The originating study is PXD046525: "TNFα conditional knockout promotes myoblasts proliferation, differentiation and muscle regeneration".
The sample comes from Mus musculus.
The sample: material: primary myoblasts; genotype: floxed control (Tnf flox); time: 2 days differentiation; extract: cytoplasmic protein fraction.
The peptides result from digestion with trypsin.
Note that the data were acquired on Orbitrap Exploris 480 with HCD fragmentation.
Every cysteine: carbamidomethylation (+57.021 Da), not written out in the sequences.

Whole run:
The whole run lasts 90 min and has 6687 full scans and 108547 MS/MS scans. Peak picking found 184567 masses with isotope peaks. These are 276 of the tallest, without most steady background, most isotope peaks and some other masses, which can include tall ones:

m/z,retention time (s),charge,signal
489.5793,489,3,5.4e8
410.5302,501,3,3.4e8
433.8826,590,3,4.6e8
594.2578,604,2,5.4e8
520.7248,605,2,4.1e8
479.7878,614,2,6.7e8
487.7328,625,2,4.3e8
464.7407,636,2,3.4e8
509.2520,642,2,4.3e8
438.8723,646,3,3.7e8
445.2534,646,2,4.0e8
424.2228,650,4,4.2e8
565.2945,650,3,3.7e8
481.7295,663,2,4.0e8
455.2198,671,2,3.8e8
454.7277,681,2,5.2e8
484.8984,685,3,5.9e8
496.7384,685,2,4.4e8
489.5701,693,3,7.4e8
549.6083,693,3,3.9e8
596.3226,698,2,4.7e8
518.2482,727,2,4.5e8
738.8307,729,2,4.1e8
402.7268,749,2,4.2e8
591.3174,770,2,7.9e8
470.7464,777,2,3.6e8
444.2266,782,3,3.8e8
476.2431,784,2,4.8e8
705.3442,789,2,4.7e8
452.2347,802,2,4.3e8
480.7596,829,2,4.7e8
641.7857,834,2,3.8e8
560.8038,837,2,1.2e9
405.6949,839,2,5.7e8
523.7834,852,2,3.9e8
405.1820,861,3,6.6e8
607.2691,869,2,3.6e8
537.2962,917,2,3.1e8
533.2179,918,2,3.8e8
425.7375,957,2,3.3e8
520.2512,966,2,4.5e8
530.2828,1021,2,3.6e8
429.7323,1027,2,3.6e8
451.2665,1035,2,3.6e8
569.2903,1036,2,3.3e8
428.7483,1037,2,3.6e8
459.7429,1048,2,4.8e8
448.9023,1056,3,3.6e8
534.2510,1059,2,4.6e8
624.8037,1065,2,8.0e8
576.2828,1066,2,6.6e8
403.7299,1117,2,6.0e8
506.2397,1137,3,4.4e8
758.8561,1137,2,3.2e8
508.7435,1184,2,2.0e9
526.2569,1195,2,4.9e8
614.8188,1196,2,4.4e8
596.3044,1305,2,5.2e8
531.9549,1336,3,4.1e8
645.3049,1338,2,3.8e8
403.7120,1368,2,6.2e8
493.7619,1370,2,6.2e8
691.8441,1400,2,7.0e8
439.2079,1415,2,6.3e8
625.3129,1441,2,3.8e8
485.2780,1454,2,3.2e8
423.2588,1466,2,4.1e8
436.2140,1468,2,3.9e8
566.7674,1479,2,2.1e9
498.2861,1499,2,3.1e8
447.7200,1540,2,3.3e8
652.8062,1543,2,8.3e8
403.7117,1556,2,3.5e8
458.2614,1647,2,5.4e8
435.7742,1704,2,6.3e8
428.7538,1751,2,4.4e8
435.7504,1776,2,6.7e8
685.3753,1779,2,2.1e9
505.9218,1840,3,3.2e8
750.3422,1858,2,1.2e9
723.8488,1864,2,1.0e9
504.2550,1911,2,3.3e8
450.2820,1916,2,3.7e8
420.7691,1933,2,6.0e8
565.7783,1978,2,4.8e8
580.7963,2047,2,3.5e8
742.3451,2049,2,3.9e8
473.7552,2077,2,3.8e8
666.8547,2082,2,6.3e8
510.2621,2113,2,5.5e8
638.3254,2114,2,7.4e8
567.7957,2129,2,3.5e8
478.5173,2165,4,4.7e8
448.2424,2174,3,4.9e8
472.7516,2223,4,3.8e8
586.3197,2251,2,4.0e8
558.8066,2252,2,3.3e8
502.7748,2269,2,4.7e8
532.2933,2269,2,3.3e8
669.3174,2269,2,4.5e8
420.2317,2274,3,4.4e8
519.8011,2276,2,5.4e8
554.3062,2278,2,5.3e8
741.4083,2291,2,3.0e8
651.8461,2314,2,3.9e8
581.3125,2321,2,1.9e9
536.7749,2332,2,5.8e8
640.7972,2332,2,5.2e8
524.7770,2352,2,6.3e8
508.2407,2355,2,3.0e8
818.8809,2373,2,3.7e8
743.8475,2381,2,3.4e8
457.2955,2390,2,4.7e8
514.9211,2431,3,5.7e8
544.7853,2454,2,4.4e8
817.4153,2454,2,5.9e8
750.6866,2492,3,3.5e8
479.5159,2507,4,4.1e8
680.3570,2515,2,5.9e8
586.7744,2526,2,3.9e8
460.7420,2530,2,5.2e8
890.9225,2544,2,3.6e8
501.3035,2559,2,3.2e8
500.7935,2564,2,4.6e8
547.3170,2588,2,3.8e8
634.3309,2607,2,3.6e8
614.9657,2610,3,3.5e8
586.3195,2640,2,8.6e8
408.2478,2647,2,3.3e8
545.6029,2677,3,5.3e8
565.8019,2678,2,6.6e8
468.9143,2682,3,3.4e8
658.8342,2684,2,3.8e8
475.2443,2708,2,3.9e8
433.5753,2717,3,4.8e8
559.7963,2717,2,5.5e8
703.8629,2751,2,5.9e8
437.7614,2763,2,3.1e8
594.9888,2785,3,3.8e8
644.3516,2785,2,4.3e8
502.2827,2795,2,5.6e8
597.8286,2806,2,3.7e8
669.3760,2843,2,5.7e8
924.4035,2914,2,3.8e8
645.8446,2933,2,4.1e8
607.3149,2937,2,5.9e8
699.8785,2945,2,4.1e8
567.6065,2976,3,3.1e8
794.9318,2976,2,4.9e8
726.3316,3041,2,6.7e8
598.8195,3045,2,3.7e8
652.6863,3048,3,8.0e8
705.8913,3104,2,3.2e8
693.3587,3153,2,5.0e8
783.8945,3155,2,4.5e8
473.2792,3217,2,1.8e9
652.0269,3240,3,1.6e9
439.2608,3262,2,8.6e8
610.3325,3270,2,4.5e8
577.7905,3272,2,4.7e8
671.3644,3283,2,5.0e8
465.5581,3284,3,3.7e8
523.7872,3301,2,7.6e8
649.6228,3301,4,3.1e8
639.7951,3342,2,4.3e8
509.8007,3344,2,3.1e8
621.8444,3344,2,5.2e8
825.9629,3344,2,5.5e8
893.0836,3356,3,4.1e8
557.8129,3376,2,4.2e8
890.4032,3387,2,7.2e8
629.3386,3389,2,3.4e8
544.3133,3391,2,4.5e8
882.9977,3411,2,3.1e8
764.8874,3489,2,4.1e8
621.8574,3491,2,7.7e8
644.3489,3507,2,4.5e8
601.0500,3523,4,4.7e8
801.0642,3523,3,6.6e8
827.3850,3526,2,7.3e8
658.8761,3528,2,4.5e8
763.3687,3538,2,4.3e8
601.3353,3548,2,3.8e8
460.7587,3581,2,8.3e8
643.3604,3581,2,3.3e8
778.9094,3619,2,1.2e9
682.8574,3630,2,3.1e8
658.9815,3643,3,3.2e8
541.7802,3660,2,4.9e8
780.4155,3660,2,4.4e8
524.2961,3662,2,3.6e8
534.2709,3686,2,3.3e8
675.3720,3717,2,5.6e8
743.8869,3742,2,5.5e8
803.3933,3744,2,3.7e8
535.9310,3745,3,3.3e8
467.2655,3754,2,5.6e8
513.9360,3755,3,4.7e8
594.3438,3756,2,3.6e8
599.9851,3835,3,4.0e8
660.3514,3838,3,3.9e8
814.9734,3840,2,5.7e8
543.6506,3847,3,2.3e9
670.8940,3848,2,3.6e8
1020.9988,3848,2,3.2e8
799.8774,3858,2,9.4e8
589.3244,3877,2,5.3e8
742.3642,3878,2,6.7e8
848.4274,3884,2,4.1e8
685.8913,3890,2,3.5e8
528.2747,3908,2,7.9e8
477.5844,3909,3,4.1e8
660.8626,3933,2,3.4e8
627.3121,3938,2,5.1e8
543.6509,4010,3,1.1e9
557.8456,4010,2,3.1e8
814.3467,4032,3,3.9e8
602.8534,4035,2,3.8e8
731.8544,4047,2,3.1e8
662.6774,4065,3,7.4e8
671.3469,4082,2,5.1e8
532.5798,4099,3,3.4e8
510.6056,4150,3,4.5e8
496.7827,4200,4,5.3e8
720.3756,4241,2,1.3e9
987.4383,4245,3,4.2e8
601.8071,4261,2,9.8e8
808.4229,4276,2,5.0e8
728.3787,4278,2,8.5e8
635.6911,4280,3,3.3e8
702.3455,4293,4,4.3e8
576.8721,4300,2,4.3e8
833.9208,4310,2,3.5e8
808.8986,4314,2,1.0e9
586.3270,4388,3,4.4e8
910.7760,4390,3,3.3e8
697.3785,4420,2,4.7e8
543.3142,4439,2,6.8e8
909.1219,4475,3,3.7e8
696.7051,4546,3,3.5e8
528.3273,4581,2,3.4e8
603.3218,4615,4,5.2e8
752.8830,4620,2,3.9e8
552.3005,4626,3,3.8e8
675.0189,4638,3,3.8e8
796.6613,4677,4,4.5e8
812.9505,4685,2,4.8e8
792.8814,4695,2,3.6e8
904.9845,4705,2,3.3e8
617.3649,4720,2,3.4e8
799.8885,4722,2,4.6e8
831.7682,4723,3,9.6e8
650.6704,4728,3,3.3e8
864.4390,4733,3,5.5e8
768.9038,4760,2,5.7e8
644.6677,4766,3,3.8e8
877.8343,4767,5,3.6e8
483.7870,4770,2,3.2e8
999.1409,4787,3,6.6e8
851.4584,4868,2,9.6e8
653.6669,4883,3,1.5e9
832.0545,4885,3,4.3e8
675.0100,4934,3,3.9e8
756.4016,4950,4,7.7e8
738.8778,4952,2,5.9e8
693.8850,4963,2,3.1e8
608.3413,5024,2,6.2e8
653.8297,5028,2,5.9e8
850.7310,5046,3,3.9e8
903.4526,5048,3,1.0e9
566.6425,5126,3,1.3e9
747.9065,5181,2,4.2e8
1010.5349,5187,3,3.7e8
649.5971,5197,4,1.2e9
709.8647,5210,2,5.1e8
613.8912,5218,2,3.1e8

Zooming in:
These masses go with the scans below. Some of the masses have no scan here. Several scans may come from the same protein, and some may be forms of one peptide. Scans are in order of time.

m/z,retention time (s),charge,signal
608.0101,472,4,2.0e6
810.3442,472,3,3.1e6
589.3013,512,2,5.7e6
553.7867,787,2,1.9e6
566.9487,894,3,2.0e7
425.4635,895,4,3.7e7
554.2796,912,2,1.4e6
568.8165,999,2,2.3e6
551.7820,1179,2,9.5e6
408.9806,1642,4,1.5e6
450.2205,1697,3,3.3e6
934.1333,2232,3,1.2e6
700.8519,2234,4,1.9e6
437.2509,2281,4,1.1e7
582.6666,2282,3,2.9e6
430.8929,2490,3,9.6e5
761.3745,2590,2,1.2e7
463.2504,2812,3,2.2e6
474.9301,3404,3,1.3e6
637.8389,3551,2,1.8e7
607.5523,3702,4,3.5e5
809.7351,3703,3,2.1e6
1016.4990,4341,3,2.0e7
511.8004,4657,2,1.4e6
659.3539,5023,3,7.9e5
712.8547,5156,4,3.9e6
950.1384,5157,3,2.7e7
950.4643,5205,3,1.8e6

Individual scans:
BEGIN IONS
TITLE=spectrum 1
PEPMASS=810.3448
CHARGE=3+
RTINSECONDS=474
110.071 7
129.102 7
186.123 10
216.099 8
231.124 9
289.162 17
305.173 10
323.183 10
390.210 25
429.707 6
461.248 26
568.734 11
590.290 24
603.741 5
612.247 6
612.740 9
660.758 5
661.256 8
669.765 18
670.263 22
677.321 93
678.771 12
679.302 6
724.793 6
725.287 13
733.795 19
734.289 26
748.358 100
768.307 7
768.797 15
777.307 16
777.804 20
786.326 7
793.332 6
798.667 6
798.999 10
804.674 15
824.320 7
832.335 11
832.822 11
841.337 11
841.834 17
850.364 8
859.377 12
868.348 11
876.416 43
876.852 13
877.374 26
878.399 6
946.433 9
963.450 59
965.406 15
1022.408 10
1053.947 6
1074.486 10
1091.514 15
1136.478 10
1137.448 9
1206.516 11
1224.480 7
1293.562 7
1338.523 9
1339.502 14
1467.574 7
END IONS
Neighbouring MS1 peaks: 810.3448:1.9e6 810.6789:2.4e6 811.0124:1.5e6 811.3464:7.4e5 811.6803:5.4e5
Ions assigned: y3 289.162 | y4 390.210 | y5 461.248 | y5^2+ 231.124 | y6 590.290 | y7 677.321 | y8 748.358 | y9 876.416 | y10 963.450 | y11 1091.514 | y12 1206.516 | y13 1293.562 | b2 186.123 | b3 323.183 | b8 850.364 | b9 965.406 | b10 1022.408 | b11 1136.478 | b11^2+ 568.734 | b12^2+ 612.247 | b13 1338.523 | b13^2+ 669.765 | b14^2+ 733.795 | b15^2+ 777.307 | b16^2+ 841.337 | b17^2+ 876.852 | y9-NH3 859.377 | y9-H2O^2+ 429.707 | y10-NH3 946.433 | y11-NH3 1074.486 | b3-H2O 305.173 | b12-NH3^2+ 603.741 | b13-H2O^2+ 660.758 | b13-NH3^2+ 661.256 | b14-H2O^2+ 724.793 | b14-NH3^2+ 725.287 | b15-H2O^2+ 768.307 | b15-NH3^2+ 768.797 | b16-H2O^2+ 832.335 | b16-NH3^2+ 832.822 | b17-NH3^2+ 868.348 | p-NH3^3+ 804.674 | internal QS 216.099 | H immonium 110.071 | b13^2+ iso1 670.263 | b15^2+ iso1 777.804 | b16^2+ iso1 841.834
Interpretation: GKHPDGEEDGNSDQSQASEATGGR
Estimated confidence: 0.99
From: Melanoma-associated antigen D1 (Maged2, Q9ER67)

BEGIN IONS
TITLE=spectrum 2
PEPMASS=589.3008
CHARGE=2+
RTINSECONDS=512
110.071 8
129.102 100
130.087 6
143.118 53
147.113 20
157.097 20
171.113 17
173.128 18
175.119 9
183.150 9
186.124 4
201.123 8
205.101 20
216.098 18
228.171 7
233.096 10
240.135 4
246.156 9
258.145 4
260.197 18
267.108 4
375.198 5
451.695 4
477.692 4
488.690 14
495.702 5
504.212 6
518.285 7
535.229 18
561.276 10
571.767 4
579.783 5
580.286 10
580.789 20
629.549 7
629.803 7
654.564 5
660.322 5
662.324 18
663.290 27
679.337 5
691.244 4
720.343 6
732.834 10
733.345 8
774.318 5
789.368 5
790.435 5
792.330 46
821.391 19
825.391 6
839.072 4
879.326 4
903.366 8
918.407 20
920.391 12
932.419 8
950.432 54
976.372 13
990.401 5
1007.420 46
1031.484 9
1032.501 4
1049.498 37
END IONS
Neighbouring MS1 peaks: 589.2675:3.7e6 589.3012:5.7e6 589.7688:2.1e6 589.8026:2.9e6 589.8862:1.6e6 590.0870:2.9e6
Ions assigned: y1 147.113 | y2 260.197 | y4 518.285 | y6 720.343 | y7 821.391 | y8 950.432 | y9 1049.498 | b2 228.171 | b6 660.322 | b7 789.368 | b8 918.407 | b9 1031.484 | y1-H2O 129.102 | y1-NH3 130.087 | y8-H2O 932.419 | p-NH3^2+ 580.789
Interpretation: KVETSDEEIK
Estimated confidence: 0.99
From: Epoxide hydrolase 1 (Ephx1, Q9D379)

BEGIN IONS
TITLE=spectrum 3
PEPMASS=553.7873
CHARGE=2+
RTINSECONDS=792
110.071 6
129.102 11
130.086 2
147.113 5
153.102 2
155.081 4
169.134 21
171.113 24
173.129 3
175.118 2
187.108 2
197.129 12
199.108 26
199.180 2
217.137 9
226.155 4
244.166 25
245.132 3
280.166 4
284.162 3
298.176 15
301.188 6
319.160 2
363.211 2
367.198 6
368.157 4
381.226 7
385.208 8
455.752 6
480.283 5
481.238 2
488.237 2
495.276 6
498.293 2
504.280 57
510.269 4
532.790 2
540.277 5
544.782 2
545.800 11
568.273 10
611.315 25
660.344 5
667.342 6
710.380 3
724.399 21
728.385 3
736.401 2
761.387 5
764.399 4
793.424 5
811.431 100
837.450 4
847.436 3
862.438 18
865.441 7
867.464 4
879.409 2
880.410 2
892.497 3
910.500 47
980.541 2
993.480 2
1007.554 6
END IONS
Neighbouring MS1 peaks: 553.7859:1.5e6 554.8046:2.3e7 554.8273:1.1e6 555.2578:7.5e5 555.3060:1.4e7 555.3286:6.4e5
Ions assigned: y1 175.118 | y6 660.344 | y7 761.387 | y8 862.438 | y9 993.480 | b2 245.132 | y9-H2O^2+ 488.237 | a2 217.137 | p-H2O^2+ 544.782
Interpretation: LMTTGNNTVR
Estimated confidence: 0.90
From: Ubiquitin-conjugating enzyme E2 Z (Ube2z, Q3UE37)

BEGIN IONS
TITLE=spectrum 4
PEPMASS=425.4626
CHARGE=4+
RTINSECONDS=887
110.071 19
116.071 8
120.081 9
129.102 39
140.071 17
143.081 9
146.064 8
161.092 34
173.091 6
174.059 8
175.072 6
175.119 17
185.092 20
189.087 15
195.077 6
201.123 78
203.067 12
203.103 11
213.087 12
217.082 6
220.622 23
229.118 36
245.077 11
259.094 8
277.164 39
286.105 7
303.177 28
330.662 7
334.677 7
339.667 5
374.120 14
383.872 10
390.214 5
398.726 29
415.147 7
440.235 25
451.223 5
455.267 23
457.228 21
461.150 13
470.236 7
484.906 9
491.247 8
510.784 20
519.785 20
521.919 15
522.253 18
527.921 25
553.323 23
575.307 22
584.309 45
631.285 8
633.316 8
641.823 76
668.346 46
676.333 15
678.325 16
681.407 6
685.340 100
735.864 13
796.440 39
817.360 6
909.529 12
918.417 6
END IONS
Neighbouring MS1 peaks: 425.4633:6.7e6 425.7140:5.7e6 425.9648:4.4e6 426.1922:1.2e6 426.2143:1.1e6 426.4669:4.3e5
Ions assigned: y1 175.119 | y2 303.177 | y3 440.235 | y3^2+ 220.622 | y4 553.323 | y4^2+ 277.164 | y5 668.346 | y5^2+ 334.677 | y6 796.440 | y6^2+ 398.726 | y7 909.529 | y7^2+ 455.267 | y8^2+ 519.785 | y9^2+ 584.309 | y10^2+ 641.823 | y11^2+ 685.340 | y11^3+ 457.228 | y12^2+ 735.864 | b2 229.118 | y6-NH3^2+ 390.214 | y8-H2O^2+ 510.784 | y9-H2O^2+ 575.307 | y10-NH3^2+ 633.316 | y11-H2O^2+ 676.333 | a2 201.123 | internal TS-CO 161.092 | internal SD-CO 175.072 | internal TS 189.087 | internal SD 203.067 | internal DE-CO 217.082 | internal DE 245.077 | internal EE 259.094 | internal DEE 374.120 | internal SDEE 461.150 | H immonium 110.071
Interpretation: VETSDEEIKDLHQR
Estimated confidence: 0.99
From: Epoxide hydrolase 1 (Ephx1, Q9D379)

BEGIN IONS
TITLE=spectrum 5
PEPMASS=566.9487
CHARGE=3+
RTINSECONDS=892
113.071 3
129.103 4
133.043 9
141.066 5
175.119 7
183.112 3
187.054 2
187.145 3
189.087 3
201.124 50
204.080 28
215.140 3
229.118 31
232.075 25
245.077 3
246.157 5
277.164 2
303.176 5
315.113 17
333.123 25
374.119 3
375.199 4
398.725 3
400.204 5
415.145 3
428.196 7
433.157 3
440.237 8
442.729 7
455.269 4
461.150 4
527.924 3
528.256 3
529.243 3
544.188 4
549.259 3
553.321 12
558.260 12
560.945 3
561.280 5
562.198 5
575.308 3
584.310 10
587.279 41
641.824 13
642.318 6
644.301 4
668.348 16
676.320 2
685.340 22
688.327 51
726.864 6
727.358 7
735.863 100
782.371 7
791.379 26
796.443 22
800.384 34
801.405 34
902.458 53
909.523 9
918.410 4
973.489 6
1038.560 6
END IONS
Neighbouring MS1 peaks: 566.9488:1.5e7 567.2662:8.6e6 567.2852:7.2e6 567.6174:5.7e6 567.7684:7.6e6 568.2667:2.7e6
The same neutral mass as scan 4, at another charge and at about the same time. Recurring here: that scan's y6, y6^2+, y7, y7^2+, y9^2+, y10^2+, y11^2+ and y12^2+.
Ions assigned: y1 175.119 | y2 303.176 | y3 440.237 | y4 553.321 | y4^2+ 277.164 | y5 668.348 | y6 796.443 | y6^2+ 398.725 | y7 909.523 | y7^2+ 455.269 | y9^2+ 584.310 | y10^2+ 641.824 | y11^2+ 685.340 | y12^2+ 735.863 | y13^2+ 800.384 | b2 229.118 | y9-H2O^2+ 575.308 | y12-H2O^2+ 726.864 | y13-H2O^2+ 791.379 | a2 201.124 | p-H2O^3+ 560.945 | internal TS 189.087 | internal DE 245.077 | internal DEE 374.119 | internal ETSD 433.157 | internal SDEE 461.150 | p-H2O^3+ iso1 561.280
Interpretation: VETSDEEIKDLHQR
Estimated confidence: 0.99
From: Epoxide hydrolase 1 (Ephx1, Q9D379)
Another precursor seems to contribute: CATITPDEAR, 2+, precursor 567.27. Ions: b2 232.075 | y2 246.157 | b3 333.123 | y3 375.199 | y5 587.279 | y6 688.327 | y7 801.405 | y8 902.458 | y9 973.489

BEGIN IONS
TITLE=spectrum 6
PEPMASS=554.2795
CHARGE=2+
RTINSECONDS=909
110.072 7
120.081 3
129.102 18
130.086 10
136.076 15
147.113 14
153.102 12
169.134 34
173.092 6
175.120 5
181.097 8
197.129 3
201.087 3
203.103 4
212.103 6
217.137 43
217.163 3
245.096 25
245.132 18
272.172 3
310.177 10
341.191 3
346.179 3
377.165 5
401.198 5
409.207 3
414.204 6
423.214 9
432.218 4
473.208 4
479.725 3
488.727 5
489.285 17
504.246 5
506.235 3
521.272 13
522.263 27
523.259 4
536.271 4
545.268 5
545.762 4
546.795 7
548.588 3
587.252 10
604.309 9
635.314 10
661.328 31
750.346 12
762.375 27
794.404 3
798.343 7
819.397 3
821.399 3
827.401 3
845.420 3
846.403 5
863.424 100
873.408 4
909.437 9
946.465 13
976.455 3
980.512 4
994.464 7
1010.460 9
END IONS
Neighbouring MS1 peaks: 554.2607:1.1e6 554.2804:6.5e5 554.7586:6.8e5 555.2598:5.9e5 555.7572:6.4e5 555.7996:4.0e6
Relative to scan 3, the neutral mass is about 0.98 Da heavier. The peaks in common include scan 3's b2 and y1. Moved by the same mass: that scan's y6 to 661.328, y7 to 762.375, y8 to 863.424, y9 to 994.464.
Ions assigned: y1 175.120 | y4 489.285 | y5 604.309 | y6 661.328 | y7 762.375 | y8 863.424 | y8^2+ 432.218 | y9 994.464 | b2 245.132 | b3 346.179 | b5 504.246 | y8-H2O 845.420 | y8-NH3 846.403 | y8-H2O^2+ 423.214 | y9-H2O 976.455 | y9-H2O^2+ 488.727 | a2 217.137 | p-H2O^2+ 545.268 | p-NH3^2+ 545.762 | internal TT 203.103
Interpretation: LMTTGN(deam)NTVR
Estimated confidence: 0.95
From: Ubiquitin-conjugating enzyme E2 Z (Ube2z, Q3UE37)

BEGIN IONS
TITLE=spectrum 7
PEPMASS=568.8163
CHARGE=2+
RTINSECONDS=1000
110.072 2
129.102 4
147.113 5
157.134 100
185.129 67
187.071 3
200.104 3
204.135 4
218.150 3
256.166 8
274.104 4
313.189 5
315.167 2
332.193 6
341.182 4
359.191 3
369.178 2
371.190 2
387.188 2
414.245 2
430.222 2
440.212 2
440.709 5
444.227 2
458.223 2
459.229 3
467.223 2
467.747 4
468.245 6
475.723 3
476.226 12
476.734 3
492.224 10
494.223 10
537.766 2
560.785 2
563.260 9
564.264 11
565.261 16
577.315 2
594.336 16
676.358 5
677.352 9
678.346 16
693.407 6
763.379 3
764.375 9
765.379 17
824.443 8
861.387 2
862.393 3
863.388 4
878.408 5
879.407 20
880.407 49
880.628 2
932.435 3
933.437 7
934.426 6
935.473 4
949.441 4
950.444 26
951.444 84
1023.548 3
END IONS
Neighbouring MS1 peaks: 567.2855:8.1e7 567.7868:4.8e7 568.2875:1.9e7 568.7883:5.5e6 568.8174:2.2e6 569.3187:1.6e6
Ions assigned: y1 147.113 | y5 594.336 | y6 693.407 | y7 824.443 | y9 1023.548 | b2 185.129 | b3 313.189 | b4 444.227 | y1-H2O 129.102 | y5-NH3 577.315 | y8-NH3 935.473 | y8-NH3^2+ 468.245 | a2 157.134 | H immonium 110.072
Interpretation: IAQMVPNHVK
Estimated confidence: 0.99
From: Epoxide hydrolase 1 (Ephx1, Q9D379)

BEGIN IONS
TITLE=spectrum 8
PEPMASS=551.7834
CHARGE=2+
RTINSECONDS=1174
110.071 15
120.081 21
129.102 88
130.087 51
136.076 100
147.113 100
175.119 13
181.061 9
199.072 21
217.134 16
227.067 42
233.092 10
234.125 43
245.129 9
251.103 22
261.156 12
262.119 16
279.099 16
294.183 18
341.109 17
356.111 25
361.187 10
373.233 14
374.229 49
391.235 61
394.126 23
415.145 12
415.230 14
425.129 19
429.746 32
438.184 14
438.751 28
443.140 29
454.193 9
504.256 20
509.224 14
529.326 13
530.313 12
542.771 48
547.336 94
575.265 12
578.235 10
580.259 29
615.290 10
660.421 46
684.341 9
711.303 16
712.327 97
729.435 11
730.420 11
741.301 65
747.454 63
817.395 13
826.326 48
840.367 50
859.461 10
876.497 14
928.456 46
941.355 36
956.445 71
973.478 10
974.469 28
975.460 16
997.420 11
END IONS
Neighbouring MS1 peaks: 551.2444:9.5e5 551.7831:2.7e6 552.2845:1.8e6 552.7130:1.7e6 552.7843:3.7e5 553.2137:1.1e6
Ions assigned: y1 147.113 | y2 294.183 | y3 391.235 | y4 547.336 | y5 660.421 | y6 747.454 | y6^2+ 374.229 | y7 876.497 | y7^2+ 438.751 | b2 227.067 | b3 356.111 | b4 443.140 | b6 712.327 | b8 956.445 | y1-H2O 129.102 | y1-NH3 130.087 | y4-H2O 529.326 | y4-NH3 530.313 | y6-H2O 729.435 | y6-NH3 730.420 | y7-NH3 859.461 | y7-H2O^2+ 429.746 | b4-H2O 425.129 | a2 199.072 | a4 415.145 | a8 928.456 | p-H2O^2+ 542.771 | internal PF-CO 217.134 | internal PF 245.129 | F immonium 120.081
Interpretation: ED(-h2o)ESIRPFK
Estimated confidence: 0.55
Not ruled out: E(-h2o)DESIRPFK, 0.30
The doubt is over which residue is modified.
From: Epoxide hydrolase 1 (Ephx1, Q9D379)

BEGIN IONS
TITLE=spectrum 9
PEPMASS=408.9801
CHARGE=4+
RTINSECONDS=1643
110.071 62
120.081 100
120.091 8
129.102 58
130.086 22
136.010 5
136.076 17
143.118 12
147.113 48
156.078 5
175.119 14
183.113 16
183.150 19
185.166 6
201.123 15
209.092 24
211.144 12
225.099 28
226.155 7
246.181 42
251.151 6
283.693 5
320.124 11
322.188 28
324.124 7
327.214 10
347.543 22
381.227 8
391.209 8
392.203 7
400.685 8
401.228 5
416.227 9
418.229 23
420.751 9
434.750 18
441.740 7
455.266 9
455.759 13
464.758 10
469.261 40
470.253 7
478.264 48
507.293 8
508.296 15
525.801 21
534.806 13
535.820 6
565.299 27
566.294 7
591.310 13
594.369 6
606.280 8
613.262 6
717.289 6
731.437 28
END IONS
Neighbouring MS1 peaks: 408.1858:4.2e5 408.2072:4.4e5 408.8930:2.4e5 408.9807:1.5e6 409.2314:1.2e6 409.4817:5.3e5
Ions assigned: y1 147.113 | y2 246.181 | y4 418.229 | y5 565.299 | b3 327.214 | b6 594.369 | b7 731.437 | b8^2+ 434.750 | b9^2+ 478.264 | b10^2+ 534.806 | y1-H2O 129.102 | y1-NH3 130.086 | b9-H2O^2+ 469.261 | b10-H2O^2+ 525.801 | a2 143.118 | internal SL-H2O 183.113 | internal SL 201.123 | internal HS 225.099 | internal IH 251.151 | internal FGD 320.124 | H immonium 110.071 | F immonium 120.081
Interpretation: GLRPGIHHSLFGDVK
Estimated confidence: 0.99
From: Melanoma-associated antigen D1 (Maged2, Q9ER67)

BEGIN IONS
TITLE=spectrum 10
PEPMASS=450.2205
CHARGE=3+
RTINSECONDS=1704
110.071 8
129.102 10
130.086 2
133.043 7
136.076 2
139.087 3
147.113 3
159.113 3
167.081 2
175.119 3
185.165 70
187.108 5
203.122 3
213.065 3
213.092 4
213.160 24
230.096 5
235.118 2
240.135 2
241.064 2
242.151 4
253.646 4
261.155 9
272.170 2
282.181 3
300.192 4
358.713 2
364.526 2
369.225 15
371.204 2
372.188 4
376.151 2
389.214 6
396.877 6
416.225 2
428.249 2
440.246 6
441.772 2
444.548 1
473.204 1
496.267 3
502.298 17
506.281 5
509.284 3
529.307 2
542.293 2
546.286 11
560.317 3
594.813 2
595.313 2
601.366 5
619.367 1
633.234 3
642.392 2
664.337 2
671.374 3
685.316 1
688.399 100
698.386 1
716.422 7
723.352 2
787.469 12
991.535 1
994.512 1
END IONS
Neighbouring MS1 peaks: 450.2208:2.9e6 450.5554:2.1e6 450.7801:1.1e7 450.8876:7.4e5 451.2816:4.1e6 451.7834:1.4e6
Ions assigned: y1 175.119 | y2 272.170 | y3 369.225 | y4 506.281 | y4^2+ 253.646 | y5 619.367 | y6 716.422 | y6^2+ 358.713 | y7^2+ 440.246 | y8 994.512 | y9^2+ 546.286 | y9^3+ 364.526 | y10^2+ 594.813 | y10^3+ 396.877 | b5 633.234 | a1 133.043 | a2 230.096 | p-NH3^3+ 444.548 | H immonium 110.071 | Y immonium 136.076 | y10^2+ iso1 595.313
Interpretation: CPPDYPIHPPR
Estimated confidence: 0.99
From: Ubiquitin-conjugating enzyme E2 Z (Ube2z, Q3UE37)

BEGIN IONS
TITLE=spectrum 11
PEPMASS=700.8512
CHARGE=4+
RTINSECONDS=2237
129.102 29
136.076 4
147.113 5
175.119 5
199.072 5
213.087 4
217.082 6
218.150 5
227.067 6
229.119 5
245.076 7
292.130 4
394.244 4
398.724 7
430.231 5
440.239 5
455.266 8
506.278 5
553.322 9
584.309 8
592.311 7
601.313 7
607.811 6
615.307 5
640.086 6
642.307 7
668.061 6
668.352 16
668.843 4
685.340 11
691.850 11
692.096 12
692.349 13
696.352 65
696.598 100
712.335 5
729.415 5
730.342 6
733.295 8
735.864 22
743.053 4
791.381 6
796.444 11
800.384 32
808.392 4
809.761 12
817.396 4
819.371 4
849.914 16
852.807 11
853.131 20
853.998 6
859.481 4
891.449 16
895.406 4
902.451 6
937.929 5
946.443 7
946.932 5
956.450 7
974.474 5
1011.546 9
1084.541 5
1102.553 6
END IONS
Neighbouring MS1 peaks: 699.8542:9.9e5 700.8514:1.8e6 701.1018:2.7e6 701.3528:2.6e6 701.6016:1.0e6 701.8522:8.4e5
Against scan 5, this peptide measures about 1101.55 Da heavier. Recurring here: scan 5's y5, y6, y6^2+, y7^2+, y9^2+, y11^2+, y12^2+ and y13^2+.
Ions assigned: y1 175.119 | y3 440.239 | y4 553.322 | y5 668.352 | y6 796.444 | y6^2+ 398.724 | y7^2+ 455.266 | y9^2+ 584.309 | y11^2+ 685.340 | y12^2+ 735.864 | y13^2+ 800.384 | y14^2+ 849.914 | y18^3+ 743.053 | y20^3+ 809.761 | b2 245.076 | b6 730.342 | b8 974.474 | b9 1102.553 | b10^2+ 601.313 | b14^2+ 817.396 | b16^2+ 946.443 | y13-H2O^2+ 791.381 | b2-H2O 227.067 | b6-H2O 712.335 | b8-H2O 956.450 | b9-H2O 1084.541 | b10-H2O^2+ 592.311 | b14-H2O^2+ 808.392 | b16-NH3^2+ 937.929 | a2 217.082 | p-H2O^4+ 696.352 | p-NH3^4+ 696.598 | internal VE 229.119
Interpretation: EDESIRPFKVETSDEEIKDLHQR
Estimated confidence: 0.99
From: Epoxide hydrolase 1 (Ephx1, Q9D379)

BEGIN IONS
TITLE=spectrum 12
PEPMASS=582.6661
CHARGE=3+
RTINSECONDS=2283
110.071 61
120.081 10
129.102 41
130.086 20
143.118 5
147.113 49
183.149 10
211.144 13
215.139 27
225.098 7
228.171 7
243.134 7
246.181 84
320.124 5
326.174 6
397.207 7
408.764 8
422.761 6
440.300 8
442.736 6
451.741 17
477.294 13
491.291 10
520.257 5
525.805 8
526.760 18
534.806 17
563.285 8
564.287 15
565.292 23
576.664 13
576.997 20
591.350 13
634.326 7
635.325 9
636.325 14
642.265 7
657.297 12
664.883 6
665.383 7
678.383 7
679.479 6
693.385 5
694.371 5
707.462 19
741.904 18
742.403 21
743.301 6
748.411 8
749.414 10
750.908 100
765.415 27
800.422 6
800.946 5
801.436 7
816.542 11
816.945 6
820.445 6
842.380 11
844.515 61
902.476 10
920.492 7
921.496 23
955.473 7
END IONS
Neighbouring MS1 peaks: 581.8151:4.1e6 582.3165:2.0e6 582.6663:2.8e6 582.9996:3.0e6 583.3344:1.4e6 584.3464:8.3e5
Relative to scan 9, the neutral mass is about 113.09 Da heavier. The peaks in common include scan 9's y1, y2 and y5. Moved by the same mass, divided by the ion's charge: that scan's b3 to 440.300 (b4 here), b6 to 707.462 (b7 here), b7 to 844.515 (b8 here), b8^2+ to 491.291 (b9^2+ here), b9^2+ to 534.806 (b10^2+ here).
Ions assigned: y1 147.113 | y2 246.181 | y5 565.292 | y6 678.383 | y7 765.415 | y8 902.476 | y8^2+ 451.741 | b4 440.300 | b7 707.462 | b8 844.515 | b8^2+ 422.761 | b9^2+ 491.291 | b10^2+ 534.806 | b11^2+ 591.350 | b12^2+ 664.883 | b14^2+ 750.908 | y1-H2O 129.102 | y1-NH3 130.086 | y2-H2O 228.171 | y8-H2O^2+ 442.736 | b10-H2O^2+ 525.805 | b14-H2O^2+ 741.904 | a2 143.118 | p-H2O^3+ 576.664 | internal HS 225.098 | internal FGD 320.124 | H immonium 110.071 | F immonium 120.081 | p-H2O^3+ iso1 576.997 | b12^2+ iso1 665.383 | b14-H2O^2+ iso1 742.403
Interpretation: LGLRPGIHHSLFGDVK
Estimated confidence: 0.99
From: Melanoma-associated antigen D1 (Maged2, Q9ER67)

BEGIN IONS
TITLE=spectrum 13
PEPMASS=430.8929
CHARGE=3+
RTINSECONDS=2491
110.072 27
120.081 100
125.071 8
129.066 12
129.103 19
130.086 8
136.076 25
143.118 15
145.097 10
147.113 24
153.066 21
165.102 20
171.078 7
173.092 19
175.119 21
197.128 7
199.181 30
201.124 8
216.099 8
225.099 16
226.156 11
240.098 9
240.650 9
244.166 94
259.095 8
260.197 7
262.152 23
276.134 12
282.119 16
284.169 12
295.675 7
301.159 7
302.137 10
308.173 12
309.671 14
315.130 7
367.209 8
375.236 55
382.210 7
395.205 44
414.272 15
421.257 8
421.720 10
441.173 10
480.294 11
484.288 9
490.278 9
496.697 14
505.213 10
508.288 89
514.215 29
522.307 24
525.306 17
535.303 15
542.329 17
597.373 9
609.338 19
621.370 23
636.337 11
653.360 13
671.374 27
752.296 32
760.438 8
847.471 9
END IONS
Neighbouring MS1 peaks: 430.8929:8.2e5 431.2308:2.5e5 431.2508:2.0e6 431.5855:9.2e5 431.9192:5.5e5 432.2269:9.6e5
Ions assigned: y1 175.119 | y2 262.152 | y3 375.236 | y4 522.307 | y5 609.338 | b3 308.173 | b4 421.257 | b5 535.303 | a2 143.118 | H immonium 110.072 | F immonium 120.081
Interpretation: GLHLNM(ox)SFISR
Estimated confidence: 0.99
From: Epoxide hydrolase 1 (Ephx1, Q9D379)

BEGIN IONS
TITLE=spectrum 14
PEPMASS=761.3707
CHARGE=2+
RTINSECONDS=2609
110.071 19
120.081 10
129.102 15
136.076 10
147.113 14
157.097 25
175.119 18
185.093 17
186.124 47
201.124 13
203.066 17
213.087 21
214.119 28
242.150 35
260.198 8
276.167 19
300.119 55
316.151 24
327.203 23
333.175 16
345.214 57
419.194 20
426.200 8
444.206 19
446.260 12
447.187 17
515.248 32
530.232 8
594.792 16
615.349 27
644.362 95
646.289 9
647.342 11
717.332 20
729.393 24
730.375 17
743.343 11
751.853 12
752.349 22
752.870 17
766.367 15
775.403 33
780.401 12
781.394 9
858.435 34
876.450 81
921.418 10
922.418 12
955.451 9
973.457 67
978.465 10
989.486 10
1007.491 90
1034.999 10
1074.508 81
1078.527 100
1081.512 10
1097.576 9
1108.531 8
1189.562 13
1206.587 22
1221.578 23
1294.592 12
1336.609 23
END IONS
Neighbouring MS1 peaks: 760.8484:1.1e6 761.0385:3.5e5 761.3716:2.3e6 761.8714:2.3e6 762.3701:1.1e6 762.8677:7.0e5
Ions assigned: y1 147.113 | y3 345.214 | y4 446.260 | y6 644.362 | y7 775.403 | y8 876.450 | y9 1007.491 | y10 1078.527 | y11 1206.587 | b2 203.066 | b3 316.151 | b4 444.206 | b5 515.248 | b6 646.289 | y1-H2O 129.102 | y3-H2O 327.203 | y8-H2O 858.435 | y9-H2O 989.486 | y11-NH3 1189.562 | y11-H2O^2+ 594.792 | b4-H2O 426.200 | internal LQ 242.150
Interpretation: SDLQAMTMPTTPTK
Estimated confidence: 0.99
From: Melanoma-associated antigen D1 (Maged2, Q9ER67)
Another precursor seems to contribute: SPDFTNENPLETR, 2+, precursor 760.36. Ions: y1 175.119 | b2 185.093 | y2 276.167 | b3 300.119 | b4 447.187 | y5 615.349 | y6 729.393

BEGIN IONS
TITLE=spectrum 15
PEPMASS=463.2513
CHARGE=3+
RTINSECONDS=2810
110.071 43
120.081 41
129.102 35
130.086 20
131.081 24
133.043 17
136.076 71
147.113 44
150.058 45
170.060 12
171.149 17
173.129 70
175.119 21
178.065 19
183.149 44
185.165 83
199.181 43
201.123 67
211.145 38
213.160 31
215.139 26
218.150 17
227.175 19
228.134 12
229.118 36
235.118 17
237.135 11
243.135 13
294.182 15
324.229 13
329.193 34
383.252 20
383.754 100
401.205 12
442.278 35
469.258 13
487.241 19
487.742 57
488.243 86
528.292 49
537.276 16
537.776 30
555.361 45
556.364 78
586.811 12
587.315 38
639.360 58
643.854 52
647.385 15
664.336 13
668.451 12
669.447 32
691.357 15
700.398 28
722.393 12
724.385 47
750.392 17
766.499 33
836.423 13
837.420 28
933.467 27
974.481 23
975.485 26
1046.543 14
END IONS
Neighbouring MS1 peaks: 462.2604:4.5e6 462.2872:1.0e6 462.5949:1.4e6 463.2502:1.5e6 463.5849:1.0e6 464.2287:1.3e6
Ions assigned: y1 147.113 | y2 294.182 | y4 528.292 | y5 691.357 | y7 933.467 | y8 1046.543 | b2 229.118 | y1-H2O 129.102 | y1-NH3 130.086 | a2 201.123 | H immonium 110.071 | F immonium 120.081 | Y immonium 136.076
Interpretation: VEILNQYPHFK
Estimated confidence: 0.95
From: Epoxide hydrolase 1 (Ephx1, Q9D379)

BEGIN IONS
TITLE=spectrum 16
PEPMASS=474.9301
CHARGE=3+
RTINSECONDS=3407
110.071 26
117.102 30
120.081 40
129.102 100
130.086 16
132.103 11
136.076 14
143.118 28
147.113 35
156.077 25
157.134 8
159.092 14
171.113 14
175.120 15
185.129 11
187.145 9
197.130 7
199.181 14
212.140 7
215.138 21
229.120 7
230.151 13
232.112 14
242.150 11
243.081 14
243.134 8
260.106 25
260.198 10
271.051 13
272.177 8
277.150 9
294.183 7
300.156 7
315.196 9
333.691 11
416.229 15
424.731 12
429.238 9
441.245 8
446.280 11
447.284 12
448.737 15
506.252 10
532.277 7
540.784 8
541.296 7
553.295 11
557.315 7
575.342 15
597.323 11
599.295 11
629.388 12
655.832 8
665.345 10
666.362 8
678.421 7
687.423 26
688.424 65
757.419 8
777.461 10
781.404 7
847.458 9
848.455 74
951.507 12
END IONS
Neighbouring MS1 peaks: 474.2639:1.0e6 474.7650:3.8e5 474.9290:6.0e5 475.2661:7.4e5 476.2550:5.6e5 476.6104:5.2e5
Ions assigned: y1 156.077 | y3 416.229 | y4 553.295 | y4^2+ 277.150 | y5 666.362 | y5^2+ 333.691 | y6 781.404 | y8 951.507 | y9^2+ 540.784 | y10^2+ 597.323 | b2 230.151 | b7 757.419 | b2-H2O 212.140 | internal IEG 300.156 | H immonium 110.071 | F immonium 120.081
Interpretation: TKIEGLDIHFIH
Estimated confidence: 0.99
From: Epoxide hydrolase 1 (Ephx1, Q9D379)

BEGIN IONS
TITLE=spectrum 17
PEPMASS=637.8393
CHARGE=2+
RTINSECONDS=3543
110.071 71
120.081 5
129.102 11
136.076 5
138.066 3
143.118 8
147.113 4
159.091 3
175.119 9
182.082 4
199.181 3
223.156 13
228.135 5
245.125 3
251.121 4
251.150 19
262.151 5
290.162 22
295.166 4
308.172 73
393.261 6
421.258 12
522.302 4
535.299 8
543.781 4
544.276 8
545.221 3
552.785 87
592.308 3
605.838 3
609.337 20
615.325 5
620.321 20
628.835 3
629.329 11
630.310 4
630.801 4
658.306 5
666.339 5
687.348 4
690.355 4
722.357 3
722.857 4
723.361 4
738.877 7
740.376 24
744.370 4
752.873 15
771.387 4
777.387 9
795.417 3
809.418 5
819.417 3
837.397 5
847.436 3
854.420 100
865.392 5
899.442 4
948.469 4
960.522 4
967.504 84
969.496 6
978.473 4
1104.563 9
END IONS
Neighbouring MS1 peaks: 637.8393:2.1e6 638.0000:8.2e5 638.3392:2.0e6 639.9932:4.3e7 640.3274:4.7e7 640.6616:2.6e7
Compared with scan 13, this peptide measures about 15.99 Da lighter. The peaks in common include scan 13's b3, b4, b5, y1, y2, y4 and y5.
Ions assigned: y1 175.119 | y2 262.151 | y4 522.302 | y5 609.337 | y6 740.376 | y7 854.420 | y8 967.504 | y9 1104.563 | y9^2+ 552.785 | b3 308.172 | b4 421.258 | b5 535.299 | b6 666.339 | y2-NH3 245.125 | y5-NH3 592.308 | y7-NH3 837.397 | y9-H2O^2+ 543.781 | y9-NH3^2+ 544.276 | b3-H2O 290.162 | a2 143.118 | a4 393.261 | p-H2O^2+ 628.835 | p-NH3^2+ 629.329 | internal LH-CO 223.156 | internal LN 228.135 | internal LH 251.150 | H immonium 110.071 | F immonium 120.081
Interpretation: GLHLNMSFISR
Estimated confidence: 0.99
From: Epoxide hydrolase 1 (Ephx1, Q9D379)

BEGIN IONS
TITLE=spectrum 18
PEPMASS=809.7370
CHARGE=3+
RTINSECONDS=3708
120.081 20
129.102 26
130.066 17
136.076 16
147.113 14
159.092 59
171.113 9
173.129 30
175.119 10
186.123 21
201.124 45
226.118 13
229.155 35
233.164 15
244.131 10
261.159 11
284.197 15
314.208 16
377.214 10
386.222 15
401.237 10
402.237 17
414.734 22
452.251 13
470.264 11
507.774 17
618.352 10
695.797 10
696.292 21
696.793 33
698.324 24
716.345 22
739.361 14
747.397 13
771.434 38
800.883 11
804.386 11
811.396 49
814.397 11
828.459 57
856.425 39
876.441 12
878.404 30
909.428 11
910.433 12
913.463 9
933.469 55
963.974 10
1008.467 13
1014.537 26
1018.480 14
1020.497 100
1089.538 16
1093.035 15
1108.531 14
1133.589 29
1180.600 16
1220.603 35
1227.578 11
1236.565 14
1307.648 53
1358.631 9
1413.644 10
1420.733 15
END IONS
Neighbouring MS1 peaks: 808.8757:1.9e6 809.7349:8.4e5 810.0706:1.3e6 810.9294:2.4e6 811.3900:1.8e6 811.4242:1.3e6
Ions assigned: y1 147.113 | y4 402.237 | y8 771.434 | y8^2+ 386.222 | y9 828.459 | y9^2+ 414.734 | y10 1014.537 | y10^2+ 507.774 | y16^2+ 856.425 | b2 244.131 | b6 716.345 | b11 1227.578 | b12 1413.644 | y1-H2O 129.102 | y2-NH3 201.124 | y8-H2O^2+ 377.214 | b2-H2O 226.118 | W immonium 159.092
Interpretation: DKEETLPLEDGWWGPGSKPSAK
Estimated confidence: 0.90
From: Epoxide hydrolase 1 (Ephx1, Q9D379)

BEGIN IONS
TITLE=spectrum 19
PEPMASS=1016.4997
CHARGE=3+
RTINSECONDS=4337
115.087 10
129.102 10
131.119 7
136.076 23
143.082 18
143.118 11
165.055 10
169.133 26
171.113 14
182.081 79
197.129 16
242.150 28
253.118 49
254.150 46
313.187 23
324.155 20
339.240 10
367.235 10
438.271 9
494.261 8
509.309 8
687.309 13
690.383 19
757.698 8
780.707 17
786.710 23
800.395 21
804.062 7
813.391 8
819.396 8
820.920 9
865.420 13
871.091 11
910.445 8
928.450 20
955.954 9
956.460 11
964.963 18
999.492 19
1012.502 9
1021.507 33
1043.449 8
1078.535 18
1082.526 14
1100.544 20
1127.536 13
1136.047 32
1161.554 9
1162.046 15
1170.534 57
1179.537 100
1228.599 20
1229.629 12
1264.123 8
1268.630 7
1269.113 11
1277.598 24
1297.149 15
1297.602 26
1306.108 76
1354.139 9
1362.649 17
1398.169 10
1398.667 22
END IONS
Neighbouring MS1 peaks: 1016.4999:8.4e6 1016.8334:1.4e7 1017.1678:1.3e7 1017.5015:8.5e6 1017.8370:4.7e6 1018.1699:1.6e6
Ions assigned: y1 182.081 | y2 253.118 | y3 324.155 | y5 494.261 | y7 690.383 | b6 687.309 | b7 800.395 | b8 928.450 | b9 999.492 | b10 1100.544 | b15^2+ 820.920 | b18^2+ 964.963 | b19^2+ 1021.507 | b20^2+ 1078.535 | b21^2+ 1136.047 | y25-H2O^2+ 1297.149 | b8-H2O 910.445 | b10-H2O 1082.526 | b18-H2O^2+ 955.954 | b18-NH3^2+ 956.460 | b19-H2O^2+ 1012.502 | b21-NH3^2+ 1127.536 | b24-NH3^2+ 1269.113 | b25-NH3^2+ 1297.602 | b26-NH3^2+ 1354.139 | internal AA-CO 115.087 | internal AA 143.082 | internal GL-CO 143.118 | internal PV-CO 169.133 | internal GL 171.113 | internal PV 197.129 | internal IQ 242.150 | internal PVG 254.150 | internal IQA 313.187 | internal PVGL 367.235 | internal PVGLA 438.271 | internal PVGLAA 509.309 | Y immonium 136.076
Interpretation: ESGYLHIQATKPDTVGCALNDSPVGLAAY
Estimated confidence: 0.98
From: Epoxide hydrolase 1 (Ephx1, Q9D379)

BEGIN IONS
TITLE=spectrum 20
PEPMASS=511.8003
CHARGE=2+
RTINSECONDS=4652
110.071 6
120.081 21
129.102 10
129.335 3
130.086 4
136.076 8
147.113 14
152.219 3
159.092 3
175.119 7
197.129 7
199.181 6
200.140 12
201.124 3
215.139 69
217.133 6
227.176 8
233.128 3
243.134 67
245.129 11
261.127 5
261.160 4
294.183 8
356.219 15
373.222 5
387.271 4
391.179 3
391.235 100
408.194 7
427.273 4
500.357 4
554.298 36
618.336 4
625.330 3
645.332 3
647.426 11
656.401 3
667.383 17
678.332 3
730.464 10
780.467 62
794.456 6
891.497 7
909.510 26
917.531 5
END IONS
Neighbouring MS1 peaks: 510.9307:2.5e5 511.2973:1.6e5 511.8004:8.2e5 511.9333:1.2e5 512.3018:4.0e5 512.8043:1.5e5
Ions assigned: y1 147.113 | y2 294.183 | y3 391.235 | y4 554.298 | y5 667.383 | y6 780.467 | y7 909.510 | b2 243.134 | b3 356.219 | y1-H2O 129.102 | y1-NH3 130.086 | y3-H2O 373.222 | y7-H2O 891.497 | a2 215.139 | internal LL-CO 199.181 | internal PF-CO 217.133 | internal LL 227.176 | internal PF 245.129 | internal YPF 408.194 | F immonium 120.081 | Y immonium 136.076
Interpretation: LELLYPFK
Estimated confidence: 0.99
From: Epoxide hydrolase 1 (Ephx1, Q9D379)

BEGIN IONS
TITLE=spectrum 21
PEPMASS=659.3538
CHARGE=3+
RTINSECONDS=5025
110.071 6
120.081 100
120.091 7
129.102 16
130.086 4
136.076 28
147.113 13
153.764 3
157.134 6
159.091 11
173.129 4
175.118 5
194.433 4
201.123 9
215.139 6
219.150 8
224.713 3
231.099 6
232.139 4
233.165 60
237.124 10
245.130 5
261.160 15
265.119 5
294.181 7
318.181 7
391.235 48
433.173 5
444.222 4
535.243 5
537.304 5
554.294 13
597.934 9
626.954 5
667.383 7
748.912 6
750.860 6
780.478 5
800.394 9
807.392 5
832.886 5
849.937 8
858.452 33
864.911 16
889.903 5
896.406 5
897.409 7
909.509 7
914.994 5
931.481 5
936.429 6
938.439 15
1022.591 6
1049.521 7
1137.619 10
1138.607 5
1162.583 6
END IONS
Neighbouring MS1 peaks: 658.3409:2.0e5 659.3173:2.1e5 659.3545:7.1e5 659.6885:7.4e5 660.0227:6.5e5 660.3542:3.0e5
Relative to scan 20, the neutral mass is about 953.45 Da heavier. The peaks in common include that scan's y1, y2, y3, y4, y5 and y7.
Ions assigned: y1 147.113 | y2 294.181 | y3 391.235 | y4 554.294 | y5 667.383 | y7 909.509 | y8 1022.591 | y9 1137.619 | y14^2+ 858.452 | y15^2+ 914.994 | b2 261.160 | b3 318.181 | y1-H2O 129.102 | y1-NH3 130.086 | y14-NH3^2+ 849.937 | b9-H2O 1049.521 | a2 233.165 | internal TE 231.099 | internal YT-CO 237.124 | internal PF 245.130 | internal YT 265.119 | F immonium 120.081 | Y immonium 136.076
Interpretation: FLGYTEKDLELLYPFK
Estimated confidence: 0.99
From: Epoxide hydrolase 1 (Ephx1, Q9D379)

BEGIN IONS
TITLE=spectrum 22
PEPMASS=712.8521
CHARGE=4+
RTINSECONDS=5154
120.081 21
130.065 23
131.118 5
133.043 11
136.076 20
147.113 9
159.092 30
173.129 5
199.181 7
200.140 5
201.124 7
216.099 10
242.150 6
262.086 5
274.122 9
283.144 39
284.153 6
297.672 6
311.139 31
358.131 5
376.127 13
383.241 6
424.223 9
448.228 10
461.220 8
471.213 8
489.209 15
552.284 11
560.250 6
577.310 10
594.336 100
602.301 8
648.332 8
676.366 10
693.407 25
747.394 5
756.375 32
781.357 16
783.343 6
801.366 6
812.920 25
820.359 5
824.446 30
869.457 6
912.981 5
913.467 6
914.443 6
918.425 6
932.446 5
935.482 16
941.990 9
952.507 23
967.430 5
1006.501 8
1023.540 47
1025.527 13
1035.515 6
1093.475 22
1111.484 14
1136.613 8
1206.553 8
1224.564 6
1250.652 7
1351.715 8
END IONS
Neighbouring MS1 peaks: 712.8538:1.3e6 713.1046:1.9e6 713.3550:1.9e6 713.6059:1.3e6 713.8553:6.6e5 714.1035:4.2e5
Against scan 7, this peptide measures about 1711.76 Da heavier. The peaks in common include scan 7's y1, y5, y6, y7 and y9.
Ions assigned: y1 147.113 | y3 383.241 | y5 594.336 | y5^2+ 297.672 | y6 693.407 | y7 824.446 | y8 952.507 | y9 1023.540 | y10 1136.613 | y11 1250.652 | y12 1351.715 | y12^2+ 676.366 | y13^2+ 756.375 | y14^2+ 812.920 | y15^2+ 869.457 | y16^2+ 912.981 | b2 311.139 | b3 424.223 | b4 552.284 | b7 781.357 | b8 967.430 | b10 1111.484 | b11 1224.564 | y5-NH3 577.310 | y8-NH3 935.482 | y9-NH3 1006.501 | y18-H2O^2+ 1025.527 | b10-H2O 1093.475 | b11-H2O 1206.553 | a2 283.144 | internal SL-CO 173.129 | internal SL 201.124 | internal TN 216.099 | internal IQ 242.150 | internal CT 262.086 | internal IC 274.122 | internal CTN 376.127 | internal VPNH 448.228 | internal ICTN 489.209 | F immonium 120.081 | C(cam) immonium 133.043 | Y immonium 136.076 | W immonium 159.092
Interpretation: FYIQGGDWGSLICTNIAQMVPNHVK
Estimated confidence: 0.99
From: Epoxide hydrolase 1 (Ephx1, Q9D379)

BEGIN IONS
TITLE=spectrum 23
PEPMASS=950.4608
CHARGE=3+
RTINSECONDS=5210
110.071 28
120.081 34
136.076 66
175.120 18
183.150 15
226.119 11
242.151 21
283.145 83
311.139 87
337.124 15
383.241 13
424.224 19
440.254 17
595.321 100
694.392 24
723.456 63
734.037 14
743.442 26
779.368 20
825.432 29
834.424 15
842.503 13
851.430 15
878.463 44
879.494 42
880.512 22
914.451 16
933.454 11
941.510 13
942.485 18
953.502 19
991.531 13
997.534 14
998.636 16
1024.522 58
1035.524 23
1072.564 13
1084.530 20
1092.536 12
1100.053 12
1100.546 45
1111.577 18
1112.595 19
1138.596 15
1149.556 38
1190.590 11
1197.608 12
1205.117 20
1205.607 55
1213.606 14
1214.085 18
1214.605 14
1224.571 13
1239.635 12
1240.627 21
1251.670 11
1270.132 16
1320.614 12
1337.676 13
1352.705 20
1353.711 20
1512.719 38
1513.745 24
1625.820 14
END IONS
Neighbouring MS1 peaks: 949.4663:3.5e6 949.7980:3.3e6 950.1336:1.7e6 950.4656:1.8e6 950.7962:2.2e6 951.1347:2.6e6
Against scan 22, this peptide measures about 0.98 Da heavier. Recurring here: that scan's b2, b3, b11 and y3. Moved by the same mass: scan 22's y5 to 595.321, y6 to 694.392, y7 to 825.432, y8 to 953.502, y9 to 1024.522.
Ions assigned: y3 383.241 | y5 595.321 | y6 694.392 | y7 825.432 | y8 953.502 | y9 1024.522 | y11 1251.670 | y12 1352.705 | y13 1512.719 | y14 1625.820 | y19^2+ 1092.536 | y21^2+ 1149.556 | y23^2+ 1270.132 | b2 311.139 | b3 424.224 | b11 1224.571 | a2 283.145 | internal IQ 242.151 | H immonium 110.071 | F immonium 120.081 | Y immonium 136.076 | y12 iso1 1353.711
Interpretation: FYIQGGDWGSLICTNIAQMVPN(deam)HVK
Estimated confidence: 0.98
From: Epoxide hydrolase 1 (Ephx1, Q9D379)

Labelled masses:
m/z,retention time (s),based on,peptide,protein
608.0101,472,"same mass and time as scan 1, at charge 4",GKHPDGEEDGNSDQSQASEATGGR,Maged2
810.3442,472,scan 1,GKHPDGEEDGNSDQSQASEATGGR,Maged2
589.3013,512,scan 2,KVETSDEEIK,Ephx1
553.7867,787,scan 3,LMTTGNNTVR,Ube2z
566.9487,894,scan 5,VETSDEEIKDLHQR,Ephx1
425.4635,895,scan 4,VETSDEEIKDLHQR,Ephx1
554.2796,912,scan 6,LMTTGN(deam)NTVR,Ube2z
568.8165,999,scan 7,IAQMVPNHVK,Ephx1
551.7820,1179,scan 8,ED(-h2o)ESIRPFK (site uncertain),Ephx1
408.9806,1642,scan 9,GLRPGIHHSLFGDVK,Maged2
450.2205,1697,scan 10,CPPDYPIHPPR,Ube2z
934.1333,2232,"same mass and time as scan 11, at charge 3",EDESIRPFKVETSDEEIKDLHQR,Ephx1
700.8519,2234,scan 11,EDESIRPFKVETSDEEIKDLHQR,Ephx1
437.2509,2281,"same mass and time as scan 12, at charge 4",LGLRPGIHHSLFGDVK,Maged2
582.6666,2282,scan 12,LGLRPGIHHSLFGDVK,Maged2
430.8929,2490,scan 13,GLHLNM(ox)SFISR,Ephx1
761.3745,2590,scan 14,SDLQAMTMPTTPTK,Maged2
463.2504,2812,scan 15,VEILNQYPHFK,Ephx1
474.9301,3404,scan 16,TKIEGLDIHFIH,Ephx1
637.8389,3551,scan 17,GLHLNMSFISR,Ephx1
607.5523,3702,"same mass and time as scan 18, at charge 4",DKEETLPLEDGWWGPGSKPSAK,Ephx1
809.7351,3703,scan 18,DKEETLPLEDGWWGPGSKPSAK,Ephx1
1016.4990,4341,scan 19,ESGYLHIQATKPDTVGCALNDSPVGLAAY,Ephx1
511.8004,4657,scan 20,LELLYPFK,Ephx1
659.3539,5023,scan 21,FLGYTEKDLELLYPFK,Ephx1
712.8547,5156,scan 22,FYIQGGDWGSLICTNIAQMVPNHVK,Ephx1
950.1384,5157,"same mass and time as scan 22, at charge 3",FYIQGGDWGSLICTNIAQMVPNHVK,Ephx1
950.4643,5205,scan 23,FYIQGGDWGSLICTNIAQMVPN(deam)HVK,Ephx1

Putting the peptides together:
- Scans 1, 9, 12 and 14: 4 peptides of Melanoma-associated antigen D1 (Maged2, Q9ER67). These scans cover residues 111-124, 180-203 and 398-413 of its 616 residues.
- Scans 2, 4, 5, 7, 8, 11, 13, 15, 16, 17, 18, 19, 20, 21, 22 and 23: 13 peptides of Epoxide hydrolase 1 (Ephx1, Q9D379). These scans cover residues 22-66, 107-129, 220-255, 271-286 and 296-324 of its 455 residues.
- Scans 3, 6 and 10: 2 peptides of Ubiquitin-conjugating enzyme E2 Z (Ube2z, Q3UE37). These scans cover residues 156-166 and 169-178 of its 356 residues.